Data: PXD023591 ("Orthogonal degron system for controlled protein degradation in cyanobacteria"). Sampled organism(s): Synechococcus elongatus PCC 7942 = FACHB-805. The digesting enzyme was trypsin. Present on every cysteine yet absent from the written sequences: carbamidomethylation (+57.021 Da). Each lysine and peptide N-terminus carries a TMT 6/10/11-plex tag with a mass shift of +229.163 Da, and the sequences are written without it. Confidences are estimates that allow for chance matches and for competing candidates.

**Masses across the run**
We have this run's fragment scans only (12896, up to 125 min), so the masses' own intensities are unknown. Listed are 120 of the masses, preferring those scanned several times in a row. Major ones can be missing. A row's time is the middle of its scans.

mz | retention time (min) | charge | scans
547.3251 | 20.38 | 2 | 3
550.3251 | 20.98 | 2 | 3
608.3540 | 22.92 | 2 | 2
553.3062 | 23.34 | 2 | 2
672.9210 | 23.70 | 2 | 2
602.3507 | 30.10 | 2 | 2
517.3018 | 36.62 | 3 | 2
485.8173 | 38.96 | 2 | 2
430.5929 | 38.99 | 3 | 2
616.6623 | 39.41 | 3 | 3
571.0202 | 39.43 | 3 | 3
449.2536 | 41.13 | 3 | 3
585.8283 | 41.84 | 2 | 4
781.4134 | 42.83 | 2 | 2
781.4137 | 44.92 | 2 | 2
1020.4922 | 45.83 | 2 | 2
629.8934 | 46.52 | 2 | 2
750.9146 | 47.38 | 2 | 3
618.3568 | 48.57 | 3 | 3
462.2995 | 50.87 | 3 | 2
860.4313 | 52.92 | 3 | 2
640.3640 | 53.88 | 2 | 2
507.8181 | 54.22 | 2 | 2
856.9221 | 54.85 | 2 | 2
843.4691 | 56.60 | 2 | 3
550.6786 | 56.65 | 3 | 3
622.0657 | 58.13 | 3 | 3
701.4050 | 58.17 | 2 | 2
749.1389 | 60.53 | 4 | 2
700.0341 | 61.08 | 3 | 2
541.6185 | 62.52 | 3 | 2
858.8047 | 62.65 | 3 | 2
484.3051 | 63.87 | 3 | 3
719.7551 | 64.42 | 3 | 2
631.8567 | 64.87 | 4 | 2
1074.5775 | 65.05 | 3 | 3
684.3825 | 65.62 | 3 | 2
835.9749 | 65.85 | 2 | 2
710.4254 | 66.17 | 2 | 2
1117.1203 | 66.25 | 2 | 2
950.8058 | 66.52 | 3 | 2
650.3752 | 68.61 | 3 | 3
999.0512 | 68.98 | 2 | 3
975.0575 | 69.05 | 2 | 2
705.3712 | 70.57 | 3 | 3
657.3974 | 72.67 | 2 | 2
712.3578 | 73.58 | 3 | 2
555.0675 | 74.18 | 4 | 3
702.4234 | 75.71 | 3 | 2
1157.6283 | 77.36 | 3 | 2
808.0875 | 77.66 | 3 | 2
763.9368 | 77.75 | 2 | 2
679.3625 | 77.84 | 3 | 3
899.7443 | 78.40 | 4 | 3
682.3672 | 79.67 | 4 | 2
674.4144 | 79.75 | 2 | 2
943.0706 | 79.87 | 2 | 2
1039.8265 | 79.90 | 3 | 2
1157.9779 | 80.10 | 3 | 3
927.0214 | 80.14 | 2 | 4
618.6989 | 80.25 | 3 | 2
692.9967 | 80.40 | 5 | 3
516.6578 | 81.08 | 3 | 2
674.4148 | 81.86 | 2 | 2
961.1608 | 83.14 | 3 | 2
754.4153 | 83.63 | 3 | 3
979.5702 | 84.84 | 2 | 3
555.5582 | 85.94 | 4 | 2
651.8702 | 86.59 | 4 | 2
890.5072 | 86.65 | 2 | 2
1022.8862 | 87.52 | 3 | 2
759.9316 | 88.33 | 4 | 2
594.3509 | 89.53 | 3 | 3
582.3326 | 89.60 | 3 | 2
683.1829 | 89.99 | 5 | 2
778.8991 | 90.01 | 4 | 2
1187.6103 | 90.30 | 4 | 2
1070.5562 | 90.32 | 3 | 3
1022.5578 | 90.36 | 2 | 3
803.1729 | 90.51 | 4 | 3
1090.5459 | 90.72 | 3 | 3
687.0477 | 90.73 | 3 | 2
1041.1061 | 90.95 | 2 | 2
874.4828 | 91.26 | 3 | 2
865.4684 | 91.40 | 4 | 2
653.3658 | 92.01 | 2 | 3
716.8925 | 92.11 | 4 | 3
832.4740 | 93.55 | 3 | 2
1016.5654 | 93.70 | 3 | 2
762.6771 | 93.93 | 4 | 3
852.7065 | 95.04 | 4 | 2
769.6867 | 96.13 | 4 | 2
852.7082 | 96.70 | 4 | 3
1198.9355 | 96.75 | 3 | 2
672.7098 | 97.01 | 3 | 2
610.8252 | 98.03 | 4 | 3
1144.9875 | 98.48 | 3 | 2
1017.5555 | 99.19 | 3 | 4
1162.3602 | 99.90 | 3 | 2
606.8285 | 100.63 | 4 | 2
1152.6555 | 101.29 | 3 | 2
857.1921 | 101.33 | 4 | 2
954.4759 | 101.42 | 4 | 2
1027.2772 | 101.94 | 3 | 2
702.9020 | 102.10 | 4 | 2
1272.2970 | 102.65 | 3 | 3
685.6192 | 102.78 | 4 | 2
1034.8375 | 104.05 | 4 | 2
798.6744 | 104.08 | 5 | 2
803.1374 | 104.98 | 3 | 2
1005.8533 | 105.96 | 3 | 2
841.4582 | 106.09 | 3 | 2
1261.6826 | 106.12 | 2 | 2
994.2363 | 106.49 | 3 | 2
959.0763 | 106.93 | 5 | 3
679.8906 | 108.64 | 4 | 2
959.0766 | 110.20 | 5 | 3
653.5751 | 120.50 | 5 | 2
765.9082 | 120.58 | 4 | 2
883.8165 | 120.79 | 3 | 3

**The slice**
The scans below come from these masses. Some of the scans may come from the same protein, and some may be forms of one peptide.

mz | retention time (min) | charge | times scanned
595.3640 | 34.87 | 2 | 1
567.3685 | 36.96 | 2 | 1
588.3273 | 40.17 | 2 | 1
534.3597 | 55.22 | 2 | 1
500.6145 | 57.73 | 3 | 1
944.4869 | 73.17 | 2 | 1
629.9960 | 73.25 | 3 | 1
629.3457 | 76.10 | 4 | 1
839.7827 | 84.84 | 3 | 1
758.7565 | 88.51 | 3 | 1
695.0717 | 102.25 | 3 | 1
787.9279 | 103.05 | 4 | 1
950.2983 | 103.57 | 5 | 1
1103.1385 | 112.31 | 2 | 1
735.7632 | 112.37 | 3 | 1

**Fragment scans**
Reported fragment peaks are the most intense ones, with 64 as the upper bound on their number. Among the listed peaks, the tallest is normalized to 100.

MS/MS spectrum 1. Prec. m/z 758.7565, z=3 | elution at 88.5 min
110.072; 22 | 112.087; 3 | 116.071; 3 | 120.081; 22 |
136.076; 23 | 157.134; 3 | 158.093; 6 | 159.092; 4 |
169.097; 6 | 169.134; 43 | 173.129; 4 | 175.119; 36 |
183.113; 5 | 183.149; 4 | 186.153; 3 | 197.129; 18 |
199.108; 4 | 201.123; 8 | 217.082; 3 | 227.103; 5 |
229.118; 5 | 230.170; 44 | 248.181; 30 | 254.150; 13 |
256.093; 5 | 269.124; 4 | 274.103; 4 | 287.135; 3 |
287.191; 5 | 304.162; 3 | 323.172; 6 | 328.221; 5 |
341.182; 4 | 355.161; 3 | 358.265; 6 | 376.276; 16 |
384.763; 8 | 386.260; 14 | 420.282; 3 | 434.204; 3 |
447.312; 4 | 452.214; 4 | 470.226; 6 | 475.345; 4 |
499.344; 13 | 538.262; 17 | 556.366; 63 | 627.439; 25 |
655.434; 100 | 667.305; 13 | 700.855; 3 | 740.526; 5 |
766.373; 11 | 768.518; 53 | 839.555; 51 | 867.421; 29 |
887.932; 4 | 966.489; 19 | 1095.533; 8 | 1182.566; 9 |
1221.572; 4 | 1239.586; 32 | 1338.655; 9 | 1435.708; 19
Top candidate: GVLGVLAPVGSEVTVESFER - very high
Fragment assignments: imm R-17 = 112.087; imm F = 120.081; y1-17 = 158.093; int AP = 169.097; int PV-28 = 169.134; int VT-28 = 173.129; y1 = 175.119; int VT-18 = 183.113; int PV = 197.129; int VT = 201.123; int SE = 217.082; int EV = 229.118; cleaved tag = 230.170; int PVG = 254.150; int GSE-18 = 256.093; int GSE = 274.103; y2-17 = 287.135; b1 = 287.191; y2 = 304.162; int PVGS = 341.182; a2 = 358.265; b2 = 386.260; y3-17 = 434.204; int PVGSE = 470.226; b3 = 499.344; y4 = 538.262; b4 = 556.366; a5 = 627.439; b5 = 655.434; y5 = 667.305; a6 = 740.526; y6 = 766.373; b6 = 768.518; b7 = 839.555; y7 = 867.421; y8 = 966.489; y9 = 1095.533; y10 = 1182.566; y11-18 = 1221.572; y11 = 1239.586; y12 = 1338.655; y13 = 1435.708

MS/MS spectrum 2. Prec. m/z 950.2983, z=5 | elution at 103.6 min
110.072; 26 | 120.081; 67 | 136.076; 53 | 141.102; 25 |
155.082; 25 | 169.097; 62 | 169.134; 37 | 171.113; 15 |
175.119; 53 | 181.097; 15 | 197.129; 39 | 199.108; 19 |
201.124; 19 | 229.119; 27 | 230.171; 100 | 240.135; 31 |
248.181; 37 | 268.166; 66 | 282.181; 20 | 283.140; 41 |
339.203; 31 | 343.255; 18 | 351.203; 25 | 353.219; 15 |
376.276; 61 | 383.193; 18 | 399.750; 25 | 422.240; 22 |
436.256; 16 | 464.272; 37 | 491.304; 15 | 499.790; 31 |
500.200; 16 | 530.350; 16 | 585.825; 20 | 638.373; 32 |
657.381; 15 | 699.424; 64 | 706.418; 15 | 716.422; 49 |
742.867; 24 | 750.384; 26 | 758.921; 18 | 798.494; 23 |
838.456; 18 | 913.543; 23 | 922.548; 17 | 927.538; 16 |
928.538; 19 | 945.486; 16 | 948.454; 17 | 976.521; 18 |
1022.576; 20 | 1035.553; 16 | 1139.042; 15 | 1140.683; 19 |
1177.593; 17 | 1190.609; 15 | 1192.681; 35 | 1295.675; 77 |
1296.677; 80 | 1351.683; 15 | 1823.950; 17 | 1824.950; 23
Top candidate: LPTGTGDCCLPKLLHWAGVAGLTPLSIAEFWWGPPLSDR - low; or QWGSPTPGHPENFETPGVEVTTGPLGQGIANAVGLALAEAHLAAR - very low
Another sequence also explains some of the peaks.
Fragment assignments (top candidate): imm H = 110.072; imm F = 120.081; y1 = 175.119; cleaved tag = 230.171; b1 = 343.255; b5 = 699.424

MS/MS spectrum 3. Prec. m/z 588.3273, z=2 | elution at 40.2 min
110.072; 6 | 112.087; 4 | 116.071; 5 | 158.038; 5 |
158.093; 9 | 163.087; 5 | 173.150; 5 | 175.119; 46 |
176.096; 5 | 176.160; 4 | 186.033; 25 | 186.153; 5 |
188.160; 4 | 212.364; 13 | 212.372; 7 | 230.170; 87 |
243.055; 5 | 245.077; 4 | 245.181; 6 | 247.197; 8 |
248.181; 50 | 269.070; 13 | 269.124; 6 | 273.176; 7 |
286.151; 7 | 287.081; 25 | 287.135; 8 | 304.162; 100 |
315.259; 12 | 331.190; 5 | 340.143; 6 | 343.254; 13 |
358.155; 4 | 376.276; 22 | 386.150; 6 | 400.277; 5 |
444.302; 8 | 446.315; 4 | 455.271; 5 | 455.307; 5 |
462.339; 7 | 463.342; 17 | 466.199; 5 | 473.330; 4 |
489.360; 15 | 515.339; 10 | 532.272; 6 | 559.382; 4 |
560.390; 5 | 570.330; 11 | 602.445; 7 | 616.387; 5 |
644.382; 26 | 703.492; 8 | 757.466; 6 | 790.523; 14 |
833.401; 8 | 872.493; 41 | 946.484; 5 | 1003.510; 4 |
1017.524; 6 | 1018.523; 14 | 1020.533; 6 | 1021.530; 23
Top candidate: LTAELDER - very high
Fragment assignments: imm R-17 = 112.087; y1-17 = 158.093; y1 = 175.119; cleaved tag = 230.170; y2-18 = 286.151; y2-17 = 287.135; y2 = 304.162; a1 = 315.259; b1 = 343.254; b2 = 444.302; b3 = 515.339; y4 = 532.272; a4 = 616.387; b4 = 644.382; b5 = 757.466; y7 = 833.401; b6 = 872.493

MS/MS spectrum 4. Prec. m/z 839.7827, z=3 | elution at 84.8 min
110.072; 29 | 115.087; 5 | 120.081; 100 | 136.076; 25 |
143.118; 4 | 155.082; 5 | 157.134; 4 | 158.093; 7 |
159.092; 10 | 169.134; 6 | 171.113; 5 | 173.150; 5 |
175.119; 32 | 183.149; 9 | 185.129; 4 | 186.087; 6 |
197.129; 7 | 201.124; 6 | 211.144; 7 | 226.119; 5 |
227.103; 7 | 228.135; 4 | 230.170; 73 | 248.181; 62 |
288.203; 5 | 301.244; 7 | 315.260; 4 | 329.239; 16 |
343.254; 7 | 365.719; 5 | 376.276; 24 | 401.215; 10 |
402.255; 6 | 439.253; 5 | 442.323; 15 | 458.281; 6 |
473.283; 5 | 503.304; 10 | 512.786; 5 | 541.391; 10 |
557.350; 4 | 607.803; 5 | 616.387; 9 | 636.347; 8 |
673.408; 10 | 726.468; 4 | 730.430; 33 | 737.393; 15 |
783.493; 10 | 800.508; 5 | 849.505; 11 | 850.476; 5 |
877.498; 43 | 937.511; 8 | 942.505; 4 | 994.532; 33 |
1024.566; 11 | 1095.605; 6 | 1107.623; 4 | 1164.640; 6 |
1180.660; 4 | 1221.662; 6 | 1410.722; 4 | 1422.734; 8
Top candidate: TATIGGFFAGGSGGIGSITYGQLR - very high
Fragment assignments: imm F = 120.081; imm Y = 136.076; int IG-28 = 143.118; y1-17 = 158.093; int IG = 171.113; y1 = 175.119; int GQ = 186.087; int SI = 201.124; int IGG = 228.135; cleaved tag = 230.170; y2 = 288.203; b2 = 402.255; y4 = 473.283; b3 = 503.304; b4 = 616.387; y5 = 636.347; b5 = 673.408; b6 = 730.430; y6 = 737.393; a7 = 849.505; y7 = 850.476; b7 = 877.498; y8 = 937.511; y9 = 994.532; b8 = 1024.566; b9 = 1095.605; y10 = 1107.623; y11 = 1164.640; y12 = 1221.662; b14 = 1410.722; y15 = 1422.734

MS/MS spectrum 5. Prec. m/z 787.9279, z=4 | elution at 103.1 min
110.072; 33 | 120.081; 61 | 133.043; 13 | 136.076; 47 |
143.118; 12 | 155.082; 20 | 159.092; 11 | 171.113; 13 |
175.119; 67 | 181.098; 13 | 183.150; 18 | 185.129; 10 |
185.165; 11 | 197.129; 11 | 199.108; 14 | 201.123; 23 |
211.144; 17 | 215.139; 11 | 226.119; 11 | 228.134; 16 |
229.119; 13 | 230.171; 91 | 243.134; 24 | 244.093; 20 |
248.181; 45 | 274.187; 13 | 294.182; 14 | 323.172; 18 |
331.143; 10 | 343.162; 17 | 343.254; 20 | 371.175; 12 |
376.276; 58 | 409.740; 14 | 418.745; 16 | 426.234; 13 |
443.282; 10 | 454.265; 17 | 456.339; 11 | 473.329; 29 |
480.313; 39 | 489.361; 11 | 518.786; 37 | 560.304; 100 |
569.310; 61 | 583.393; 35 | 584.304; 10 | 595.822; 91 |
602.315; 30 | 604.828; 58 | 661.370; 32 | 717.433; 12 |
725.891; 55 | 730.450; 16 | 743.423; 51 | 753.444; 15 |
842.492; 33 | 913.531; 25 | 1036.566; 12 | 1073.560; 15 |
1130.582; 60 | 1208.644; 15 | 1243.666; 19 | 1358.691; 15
Top candidate: LHPSATAETALEIVQDIGCAVCPIVVR - very high
Fragment assignments: imm H = 110.072; imm C(cam) = 133.043; int IG-28 = 143.118; int IG = 171.113; y1 = 175.119; int PI-28 = 183.150; int AL = 185.129; int DI-28 = 201.123; int PI = 211.144; int LE-28 = 215.139; int VQ = 228.134; int DI = 229.119; cleaved tag = 230.171; int LE = 243.134; int QD = 244.093; y2 = 274.187; int IGC = 331.143; int VQD = 343.162; b1 = 343.254; int CPI = 371.175; b6-18^2 = 409.740; b6^2 = 418.745; b7^2 = 454.265; b2 = 480.313; b8^2 = 518.786; b9-18^2 = 560.304; b9^2 = 569.310; y5 = 583.393; b10-18^2 = 595.822; b10^2 = 604.828; b11^2 = 661.370; b12^2 = 725.891; y6 = 743.423; y7 = 842.492; y8 = 913.531; b8 = 1036.566; y9 = 1073.560; y10 = 1130.582; b10 = 1208.644; y11 = 1243.666; y12 = 1358.691

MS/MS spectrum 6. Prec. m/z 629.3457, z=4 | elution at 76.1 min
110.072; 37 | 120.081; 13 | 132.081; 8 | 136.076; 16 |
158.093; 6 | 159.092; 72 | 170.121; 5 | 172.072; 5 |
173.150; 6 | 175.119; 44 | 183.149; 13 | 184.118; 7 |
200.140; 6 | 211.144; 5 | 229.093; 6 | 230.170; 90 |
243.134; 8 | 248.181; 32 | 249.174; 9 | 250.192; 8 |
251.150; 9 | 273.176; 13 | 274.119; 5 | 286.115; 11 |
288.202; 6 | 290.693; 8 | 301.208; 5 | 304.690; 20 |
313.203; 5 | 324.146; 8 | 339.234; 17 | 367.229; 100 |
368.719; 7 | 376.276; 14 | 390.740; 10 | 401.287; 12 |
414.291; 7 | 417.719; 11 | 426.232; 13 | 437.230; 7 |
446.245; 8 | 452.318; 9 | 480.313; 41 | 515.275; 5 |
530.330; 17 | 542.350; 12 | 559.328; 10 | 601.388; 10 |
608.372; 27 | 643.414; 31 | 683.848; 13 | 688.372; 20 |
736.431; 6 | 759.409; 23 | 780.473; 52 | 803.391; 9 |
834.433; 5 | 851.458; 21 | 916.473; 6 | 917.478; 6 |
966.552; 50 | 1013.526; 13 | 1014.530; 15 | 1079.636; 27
Top candidate: HIQQDWGNNLLWHLELIR - very high
Fragment assignments: imm H = 110.072; y1-17 = 158.093; imm W = 159.092; int GN = 172.072; y1 = 175.119; b1^2 = 184.118; int NN = 229.093; cleaved tag = 230.170; int LE = 243.134; int HL = 251.150; int GNN = 286.115; y2 = 288.202; b3^2 = 304.690; y5-18^2 = 313.203; int WH = 324.146; a1 = 339.234; b1 = 367.229; b4^2 = 368.719; y6^2 = 390.740; y3 = 401.287; b5-17^2 = 417.719; b5^2 = 426.232; int LWH = 437.230; a2 = 452.318; b2 = 480.313; y4 = 530.330; b3 = 608.372; y5 = 643.414; b4 = 736.431; y6 = 780.473; b5-17 = 834.433; b5 = 851.458; y7 = 966.552; y8 = 1079.636

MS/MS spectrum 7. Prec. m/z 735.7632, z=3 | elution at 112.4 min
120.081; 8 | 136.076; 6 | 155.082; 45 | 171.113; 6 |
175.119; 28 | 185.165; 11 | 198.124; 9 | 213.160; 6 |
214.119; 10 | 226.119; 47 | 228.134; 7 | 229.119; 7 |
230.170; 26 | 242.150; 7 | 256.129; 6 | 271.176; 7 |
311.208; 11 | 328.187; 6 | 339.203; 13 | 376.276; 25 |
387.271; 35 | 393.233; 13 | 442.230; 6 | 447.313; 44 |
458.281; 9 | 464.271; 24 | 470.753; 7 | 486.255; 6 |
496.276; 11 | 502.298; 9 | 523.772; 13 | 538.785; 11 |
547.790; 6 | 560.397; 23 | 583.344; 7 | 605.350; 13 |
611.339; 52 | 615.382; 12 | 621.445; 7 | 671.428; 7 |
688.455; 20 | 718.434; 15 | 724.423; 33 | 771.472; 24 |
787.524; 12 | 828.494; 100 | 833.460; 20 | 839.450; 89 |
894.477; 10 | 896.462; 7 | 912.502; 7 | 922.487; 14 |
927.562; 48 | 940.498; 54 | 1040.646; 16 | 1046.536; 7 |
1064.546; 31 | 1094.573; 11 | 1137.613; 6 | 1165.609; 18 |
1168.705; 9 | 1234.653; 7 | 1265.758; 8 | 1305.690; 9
Top candidate: YAFIDTPGALVGGVLDVLR - high
Fragment assignments: imm F = 120.081; imm Y = 136.076; int PG = 155.082; y1 = 175.119; int LV-28 = 185.165; int LV = 213.160; int VGG = 214.119; int PGA = 226.119; int ID = 229.119; cleaved tag = 230.170; int GAL = 242.150; int TPG = 256.129; y2-17 = 271.176; int VLD = 328.187; int PGAL = 339.203; y3 = 387.271; b1 = 393.233; b2 = 464.271; y4 = 502.298; a3 = 583.344; b3 = 611.339; y5 = 615.382; b4 = 724.423; y7 = 771.472; y8 = 828.494; b5 = 839.450; a6 = 912.502; b6-18 = 922.487; y9 = 927.562; b6 = 940.498; y10 = 1040.646; b8 = 1094.573; a9 = 1137.613; b9 = 1165.609; y12 = 1168.705; y13 = 1265.758

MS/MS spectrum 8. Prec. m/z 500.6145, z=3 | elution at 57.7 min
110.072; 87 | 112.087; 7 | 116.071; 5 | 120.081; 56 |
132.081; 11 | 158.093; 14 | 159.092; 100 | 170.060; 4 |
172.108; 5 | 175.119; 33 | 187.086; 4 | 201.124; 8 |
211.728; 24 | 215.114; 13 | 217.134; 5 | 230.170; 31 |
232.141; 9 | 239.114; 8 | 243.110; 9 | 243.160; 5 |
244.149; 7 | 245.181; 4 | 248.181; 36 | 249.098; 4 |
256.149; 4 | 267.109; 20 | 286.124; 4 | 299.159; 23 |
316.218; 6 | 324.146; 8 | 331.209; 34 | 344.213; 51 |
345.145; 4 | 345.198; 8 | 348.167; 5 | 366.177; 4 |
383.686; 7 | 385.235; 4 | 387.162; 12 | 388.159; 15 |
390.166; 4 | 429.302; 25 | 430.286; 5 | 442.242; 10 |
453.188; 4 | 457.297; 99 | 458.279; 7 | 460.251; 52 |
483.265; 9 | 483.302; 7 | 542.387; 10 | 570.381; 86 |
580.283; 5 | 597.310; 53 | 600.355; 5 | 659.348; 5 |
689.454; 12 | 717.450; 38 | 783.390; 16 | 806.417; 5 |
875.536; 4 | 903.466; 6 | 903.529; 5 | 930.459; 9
Top candidate: NLLFWHEVGR - very high
Fragment assignments: imm H = 110.072; imm R-17 = 112.087; imm F = 120.081; y1-17 = 158.093; imm W = 159.092; y1 = 175.119; y2-17 = 215.114; cleaved tag = 230.170; y2 = 232.141; int HE-28 = 239.114; int HE-18 = 249.098; int HE = 267.109; y5^2 = 299.159; a1 = 316.218; int WH = 324.146; y3 = 331.209; b1 = 344.213; int HEV-18 = 348.167; int HEV = 366.177; y6-17^2 = 383.686; a2 = 429.302; y4-18 = 442.242; int WHE = 453.188; b2 = 457.297; y4 = 460.251; a3 = 542.387; b3 = 570.381; y5-17 = 580.283; y5 = 597.310; a4 = 689.454; b4 = 717.450; y6 = 783.390; a5 = 875.536; b5 = 903.529; y7 = 930.459

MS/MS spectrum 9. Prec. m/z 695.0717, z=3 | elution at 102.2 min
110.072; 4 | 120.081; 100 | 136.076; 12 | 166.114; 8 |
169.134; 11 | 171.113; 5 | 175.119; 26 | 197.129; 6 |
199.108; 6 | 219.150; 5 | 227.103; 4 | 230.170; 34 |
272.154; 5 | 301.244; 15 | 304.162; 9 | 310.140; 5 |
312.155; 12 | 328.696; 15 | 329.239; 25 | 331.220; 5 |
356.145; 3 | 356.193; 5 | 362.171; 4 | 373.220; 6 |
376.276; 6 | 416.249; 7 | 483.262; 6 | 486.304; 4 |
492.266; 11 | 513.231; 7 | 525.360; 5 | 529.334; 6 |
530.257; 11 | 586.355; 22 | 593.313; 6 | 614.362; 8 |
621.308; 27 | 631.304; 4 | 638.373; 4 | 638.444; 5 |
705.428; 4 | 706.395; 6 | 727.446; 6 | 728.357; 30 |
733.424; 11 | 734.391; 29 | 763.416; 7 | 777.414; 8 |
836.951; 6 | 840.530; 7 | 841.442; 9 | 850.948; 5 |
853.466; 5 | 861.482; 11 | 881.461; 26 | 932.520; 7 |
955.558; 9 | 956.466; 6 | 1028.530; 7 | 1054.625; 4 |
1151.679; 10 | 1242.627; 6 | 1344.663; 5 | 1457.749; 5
Top candidate: WLGFQAPVDLIQLPTR - very high
Fragment assignments: imm F = 120.081; y1 = 175.119; cleaved tag = 230.170; int PVD = 312.155; y3-17 = 356.193; y3 = 373.220; b1 = 416.249; y4 = 486.304; b2 = 529.334; b3 = 586.355; y5 = 614.362; a4 = 705.428; y6 = 727.446; b4 = 733.424; y7 = 840.530; b5 = 861.482; b6 = 932.520; y8 = 955.558; y9 = 1054.625; y10 = 1151.679

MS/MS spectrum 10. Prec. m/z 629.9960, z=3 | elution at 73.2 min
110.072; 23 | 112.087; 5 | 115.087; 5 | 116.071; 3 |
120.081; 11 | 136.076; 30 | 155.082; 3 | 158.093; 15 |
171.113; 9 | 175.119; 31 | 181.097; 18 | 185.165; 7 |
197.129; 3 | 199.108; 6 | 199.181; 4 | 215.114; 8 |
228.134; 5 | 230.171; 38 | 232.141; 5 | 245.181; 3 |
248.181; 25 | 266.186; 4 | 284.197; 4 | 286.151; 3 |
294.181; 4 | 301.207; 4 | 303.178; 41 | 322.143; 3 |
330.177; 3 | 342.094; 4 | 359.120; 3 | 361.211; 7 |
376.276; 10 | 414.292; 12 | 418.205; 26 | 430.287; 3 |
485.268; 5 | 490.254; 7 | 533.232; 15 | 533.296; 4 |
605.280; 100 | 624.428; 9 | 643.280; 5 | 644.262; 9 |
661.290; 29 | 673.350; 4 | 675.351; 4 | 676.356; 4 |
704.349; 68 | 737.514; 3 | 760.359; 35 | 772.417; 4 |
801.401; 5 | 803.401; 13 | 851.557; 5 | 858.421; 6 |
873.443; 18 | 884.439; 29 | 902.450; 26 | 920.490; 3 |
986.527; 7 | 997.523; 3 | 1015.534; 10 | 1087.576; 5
Top candidate: MEDVPTLLVQDDAGR - very high
Fragment assignments: imm R-17 = 112.087; y1-17 = 158.093; int PT-28 = 171.113; y1 = 175.119; int PT-18 = 181.097; int VP = 197.129; int PT = 199.108; y2-17 = 215.114; int VQ = 228.134; cleaved tag = 230.171; y2 = 232.141; y3-17 = 286.151; y3 = 303.178; y6-18^2 = 322.143; int QDD = 359.120; b1 = 361.211; y4 = 418.205; b2 = 490.254; y5 = 533.232; b3 = 605.280; y6-18 = 643.280; y6-17 = 644.262; y6 = 661.290; a4 = 676.356; b4 = 704.349; y7 = 760.359; b5 = 801.401; y8 = 873.443; b6-18 = 884.439; b6 = 902.450; y9 = 986.527; b7-18 = 997.523; b7 = 1015.534; y10 = 1087.576

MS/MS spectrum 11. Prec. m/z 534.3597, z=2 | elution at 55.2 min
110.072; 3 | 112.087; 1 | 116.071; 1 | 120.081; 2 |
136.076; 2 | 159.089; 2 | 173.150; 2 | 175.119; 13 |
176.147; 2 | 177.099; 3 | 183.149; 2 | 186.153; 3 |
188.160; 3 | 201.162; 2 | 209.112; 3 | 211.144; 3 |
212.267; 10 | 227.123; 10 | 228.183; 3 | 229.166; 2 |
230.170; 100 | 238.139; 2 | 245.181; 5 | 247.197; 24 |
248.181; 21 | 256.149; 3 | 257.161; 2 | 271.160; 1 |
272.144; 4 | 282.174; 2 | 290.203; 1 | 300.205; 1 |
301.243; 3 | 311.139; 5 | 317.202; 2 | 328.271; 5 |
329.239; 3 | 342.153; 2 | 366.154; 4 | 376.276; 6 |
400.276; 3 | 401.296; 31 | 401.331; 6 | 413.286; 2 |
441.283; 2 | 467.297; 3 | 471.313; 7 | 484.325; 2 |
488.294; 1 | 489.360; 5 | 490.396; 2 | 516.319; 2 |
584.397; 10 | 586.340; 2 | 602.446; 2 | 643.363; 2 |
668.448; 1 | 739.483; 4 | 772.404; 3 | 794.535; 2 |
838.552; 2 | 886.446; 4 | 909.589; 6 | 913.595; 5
Top candidate: VAALPLVR - high
Fragment assignments: imm R-17 = 112.087; y1 = 175.119; cleaved tag = 230.170; y2-17 = 257.161; a1 = 301.243; b1 = 329.239; b2 = 400.276; y4-17 = 467.297; b3 = 471.313; y4 = 484.325; b4 = 584.397; y6 = 668.448; y7 = 739.483; b6 = 794.535

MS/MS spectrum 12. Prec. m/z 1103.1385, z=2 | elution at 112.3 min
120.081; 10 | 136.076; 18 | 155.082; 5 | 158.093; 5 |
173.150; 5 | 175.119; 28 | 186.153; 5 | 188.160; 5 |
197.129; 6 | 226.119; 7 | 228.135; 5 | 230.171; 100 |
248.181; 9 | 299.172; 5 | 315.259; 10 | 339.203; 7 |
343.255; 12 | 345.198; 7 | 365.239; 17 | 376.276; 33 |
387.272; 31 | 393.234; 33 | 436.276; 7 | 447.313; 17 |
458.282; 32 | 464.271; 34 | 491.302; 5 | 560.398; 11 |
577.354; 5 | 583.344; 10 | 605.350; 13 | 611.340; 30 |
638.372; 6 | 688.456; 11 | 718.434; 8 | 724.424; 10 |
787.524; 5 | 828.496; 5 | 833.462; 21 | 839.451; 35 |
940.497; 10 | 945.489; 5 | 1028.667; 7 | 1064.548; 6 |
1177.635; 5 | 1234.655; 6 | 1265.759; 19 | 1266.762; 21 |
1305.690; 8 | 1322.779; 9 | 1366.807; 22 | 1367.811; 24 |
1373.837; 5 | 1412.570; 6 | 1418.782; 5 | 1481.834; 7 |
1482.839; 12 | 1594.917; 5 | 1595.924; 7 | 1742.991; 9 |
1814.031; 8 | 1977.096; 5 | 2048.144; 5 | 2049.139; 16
Top candidate: IDFIDSSGLGALVQLAK - high
Fragment assignments: imm F = 120.081; int GLG = 228.135; cleaved tag = 230.171; int GLGA = 299.172; a1 = 315.259; b1 = 343.255; y1 = 376.276; y2 = 447.313; b2 = 458.282; y3 = 560.398; a3 = 577.354; b3 = 605.350; y4 = 688.456; b4 = 718.434; y5 = 787.524; b5 = 833.462; y8 = 1028.667; b8 = 1064.548; b9 = 1177.635; b10 = 1234.655; b11 = 1305.690; b12 = 1418.782

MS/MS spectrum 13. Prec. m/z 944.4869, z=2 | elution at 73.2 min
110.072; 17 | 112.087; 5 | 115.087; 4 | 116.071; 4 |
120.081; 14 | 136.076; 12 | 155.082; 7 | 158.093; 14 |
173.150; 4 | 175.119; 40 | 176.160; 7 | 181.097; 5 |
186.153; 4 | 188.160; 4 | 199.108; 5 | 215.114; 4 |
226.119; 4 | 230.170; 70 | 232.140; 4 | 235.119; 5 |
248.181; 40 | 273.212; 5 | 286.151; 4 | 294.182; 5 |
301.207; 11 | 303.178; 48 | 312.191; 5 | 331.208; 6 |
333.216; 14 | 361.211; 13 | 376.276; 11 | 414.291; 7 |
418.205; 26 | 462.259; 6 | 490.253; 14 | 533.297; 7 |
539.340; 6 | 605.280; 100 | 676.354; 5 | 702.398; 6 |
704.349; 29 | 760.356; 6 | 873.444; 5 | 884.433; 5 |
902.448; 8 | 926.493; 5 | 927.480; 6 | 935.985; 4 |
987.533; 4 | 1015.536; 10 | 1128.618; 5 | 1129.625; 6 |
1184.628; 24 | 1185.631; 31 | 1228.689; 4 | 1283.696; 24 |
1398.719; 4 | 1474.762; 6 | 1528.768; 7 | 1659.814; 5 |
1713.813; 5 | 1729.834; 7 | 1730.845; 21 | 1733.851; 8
The same neutral mass as scan 10, at another charge and at about the same time. Shared peaks include that scan's b6, b7, y1, y2, y3, y4, y7 and y8.
Top candidate: MEDVPTLLVQDDAGR - very high
Fragment assignments: imm R-17 = 112.087; y1-17 = 158.093; y1 = 175.119; int PT-18 = 181.097; int PT = 199.108; y2-17 = 215.114; cleaved tag = 230.170; y2 = 232.140; y3-17 = 286.151; int PTL-18 = 294.182; y3 = 303.178; int PTL = 312.191; a1 = 333.216; b1 = 361.211; y4 = 418.205; a2 = 462.259; b2 = 490.253; b3 = 605.280; a4 = 676.354; b4 = 704.349; y7 = 760.356; y8 = 873.444; b6-18 = 884.433; b6 = 902.448; a7 = 987.533; b7 = 1015.536; b8 = 1128.618; b8 13C = 1129.625; y11 = 1184.628; y11 13C = 1185.631; y12 = 1283.696; y13 = 1398.719

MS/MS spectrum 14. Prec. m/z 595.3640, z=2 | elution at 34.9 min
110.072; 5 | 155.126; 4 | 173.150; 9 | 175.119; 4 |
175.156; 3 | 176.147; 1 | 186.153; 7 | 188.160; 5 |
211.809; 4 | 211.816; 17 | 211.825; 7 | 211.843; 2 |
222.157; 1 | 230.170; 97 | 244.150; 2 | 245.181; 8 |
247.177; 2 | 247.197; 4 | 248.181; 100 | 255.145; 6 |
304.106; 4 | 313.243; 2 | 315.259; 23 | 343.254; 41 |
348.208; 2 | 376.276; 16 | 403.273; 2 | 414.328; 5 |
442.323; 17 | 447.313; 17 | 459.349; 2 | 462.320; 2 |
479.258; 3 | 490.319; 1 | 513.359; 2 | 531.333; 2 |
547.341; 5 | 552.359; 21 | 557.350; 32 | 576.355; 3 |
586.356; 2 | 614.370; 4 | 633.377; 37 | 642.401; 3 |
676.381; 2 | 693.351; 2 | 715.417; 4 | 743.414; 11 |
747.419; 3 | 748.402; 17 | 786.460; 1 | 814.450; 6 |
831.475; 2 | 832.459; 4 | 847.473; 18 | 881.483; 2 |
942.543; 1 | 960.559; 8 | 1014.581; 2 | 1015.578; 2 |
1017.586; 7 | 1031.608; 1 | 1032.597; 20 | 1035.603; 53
Top candidate: LVDGEAK - very high
Fragment assignments: cleaved tag = 230.170; a1 = 315.259; b1 = 343.254; y1 = 376.276; a2 = 414.328; b2 = 442.323; y2 = 447.313; b3 = 557.350; y3 = 576.355; precursor-18^2 = 586.356; b4 = 614.370; y4 = 633.377; a5 = 715.417; b5 = 743.414; y5 = 748.402; a6 = 786.460; b6 = 814.450; y6 = 847.473

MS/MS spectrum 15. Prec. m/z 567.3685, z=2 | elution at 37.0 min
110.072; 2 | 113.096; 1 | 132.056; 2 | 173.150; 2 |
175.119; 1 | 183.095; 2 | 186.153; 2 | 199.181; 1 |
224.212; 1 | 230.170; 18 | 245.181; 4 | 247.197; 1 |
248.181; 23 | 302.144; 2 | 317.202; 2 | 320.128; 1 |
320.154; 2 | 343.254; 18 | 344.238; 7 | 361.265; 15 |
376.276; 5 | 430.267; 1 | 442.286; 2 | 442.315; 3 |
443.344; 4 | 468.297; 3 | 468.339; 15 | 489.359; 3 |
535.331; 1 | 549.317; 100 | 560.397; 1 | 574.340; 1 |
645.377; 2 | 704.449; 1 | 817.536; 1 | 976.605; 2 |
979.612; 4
Top candidate: SLGSAIK - high
Fragment assignments: cleaved tag = 230.170; b1 = 317.202; y1 = 376.276; y2 = 489.359; y3 = 560.397; b4 = 574.340; b5 = 645.377; y5 = 704.449; y6 = 817.536

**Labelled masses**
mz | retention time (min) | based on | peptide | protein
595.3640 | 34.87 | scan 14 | LVDGEAK | DUF3727 domain-containing protein (Q31KJ2)
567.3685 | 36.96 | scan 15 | SLGSAIK | DUF3318 domain-containing protein (Q31QC7)
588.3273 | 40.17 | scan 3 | LTAELDER | DUF3727 domain-containing protein (Q31KJ2)
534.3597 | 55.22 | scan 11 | VAALPLVR | FAD-binding PCMH-type domain-containing protein (Q31QS0)
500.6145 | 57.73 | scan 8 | NLLFWHEVGR | DUF3318 domain-containing protein (Q31QC7)
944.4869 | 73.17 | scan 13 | MEDVPTLLVQDDAGR | DUF3727 domain-containing protein (Q31KJ2)
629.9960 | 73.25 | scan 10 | MEDVPTLLVQDDAGR | DUF3727 domain-containing protein (Q31KJ2)
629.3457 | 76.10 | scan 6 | HIQQDWGNNLLWHLELIR | FAD-binding PCMH-type domain-containing protein (Q31QS0)
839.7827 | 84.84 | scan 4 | TATIGGFFAGGSGGIGSITYGQLR | FAD-binding PCMH-type domain-containing protein (Q31QS0)
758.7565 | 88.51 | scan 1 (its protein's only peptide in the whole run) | GVLGVLAPVGSEVTVESFER | Nuclease (SNase-like) (Q31L95) (rests on one peptide)
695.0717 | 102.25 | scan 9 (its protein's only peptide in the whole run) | WLGFQAPVDLIQLPTR | murI (rests on one peptide)
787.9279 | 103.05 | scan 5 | LHPSATAETALEIVQDIGCAVCPIVVR | parA
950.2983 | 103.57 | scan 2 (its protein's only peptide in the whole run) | LPTGTGDCCLPKLLHWAGVAGLTPLSIAEFWWGPPLSDR (uncertain) | RNA pseudouridylate synthase (Q31NG5), if the peptide is right (rests on one peptide)
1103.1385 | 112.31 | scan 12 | IDFIDSSGLGALVQLAK | -
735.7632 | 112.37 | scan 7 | YAFIDTPGALVGGVLDVLR | parA

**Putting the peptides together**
- Scans 3, 10, 13 and 14: 3 peptides of DUF3727 domain-containing protein (Synpcc7942_2397, Q31KJ2). These scans cover residues 1-15, 146-152 and 166-173 of its 175 residues.
- Scans 4, 6 and 11: 3 peptides of FAD-binding PCMH-type domain-containing protein (Synpcc7942_0567, Q31QS0). These scans cover residues 141-164, 347-364 and 371-378 of its 449 residues.
- Scans 5 and 7: 2 peptides of ANL32 (parA, Q8KUU8). These scans cover residues 75-93 and 133-159 of its 203 residues.
- Scans 8 and 15: 2 peptides of DUF3318 domain-containing protein (Synpcc7942_0710, Q31QC7). These scans cover residues 79-88 and 174-180 of its 231 residues.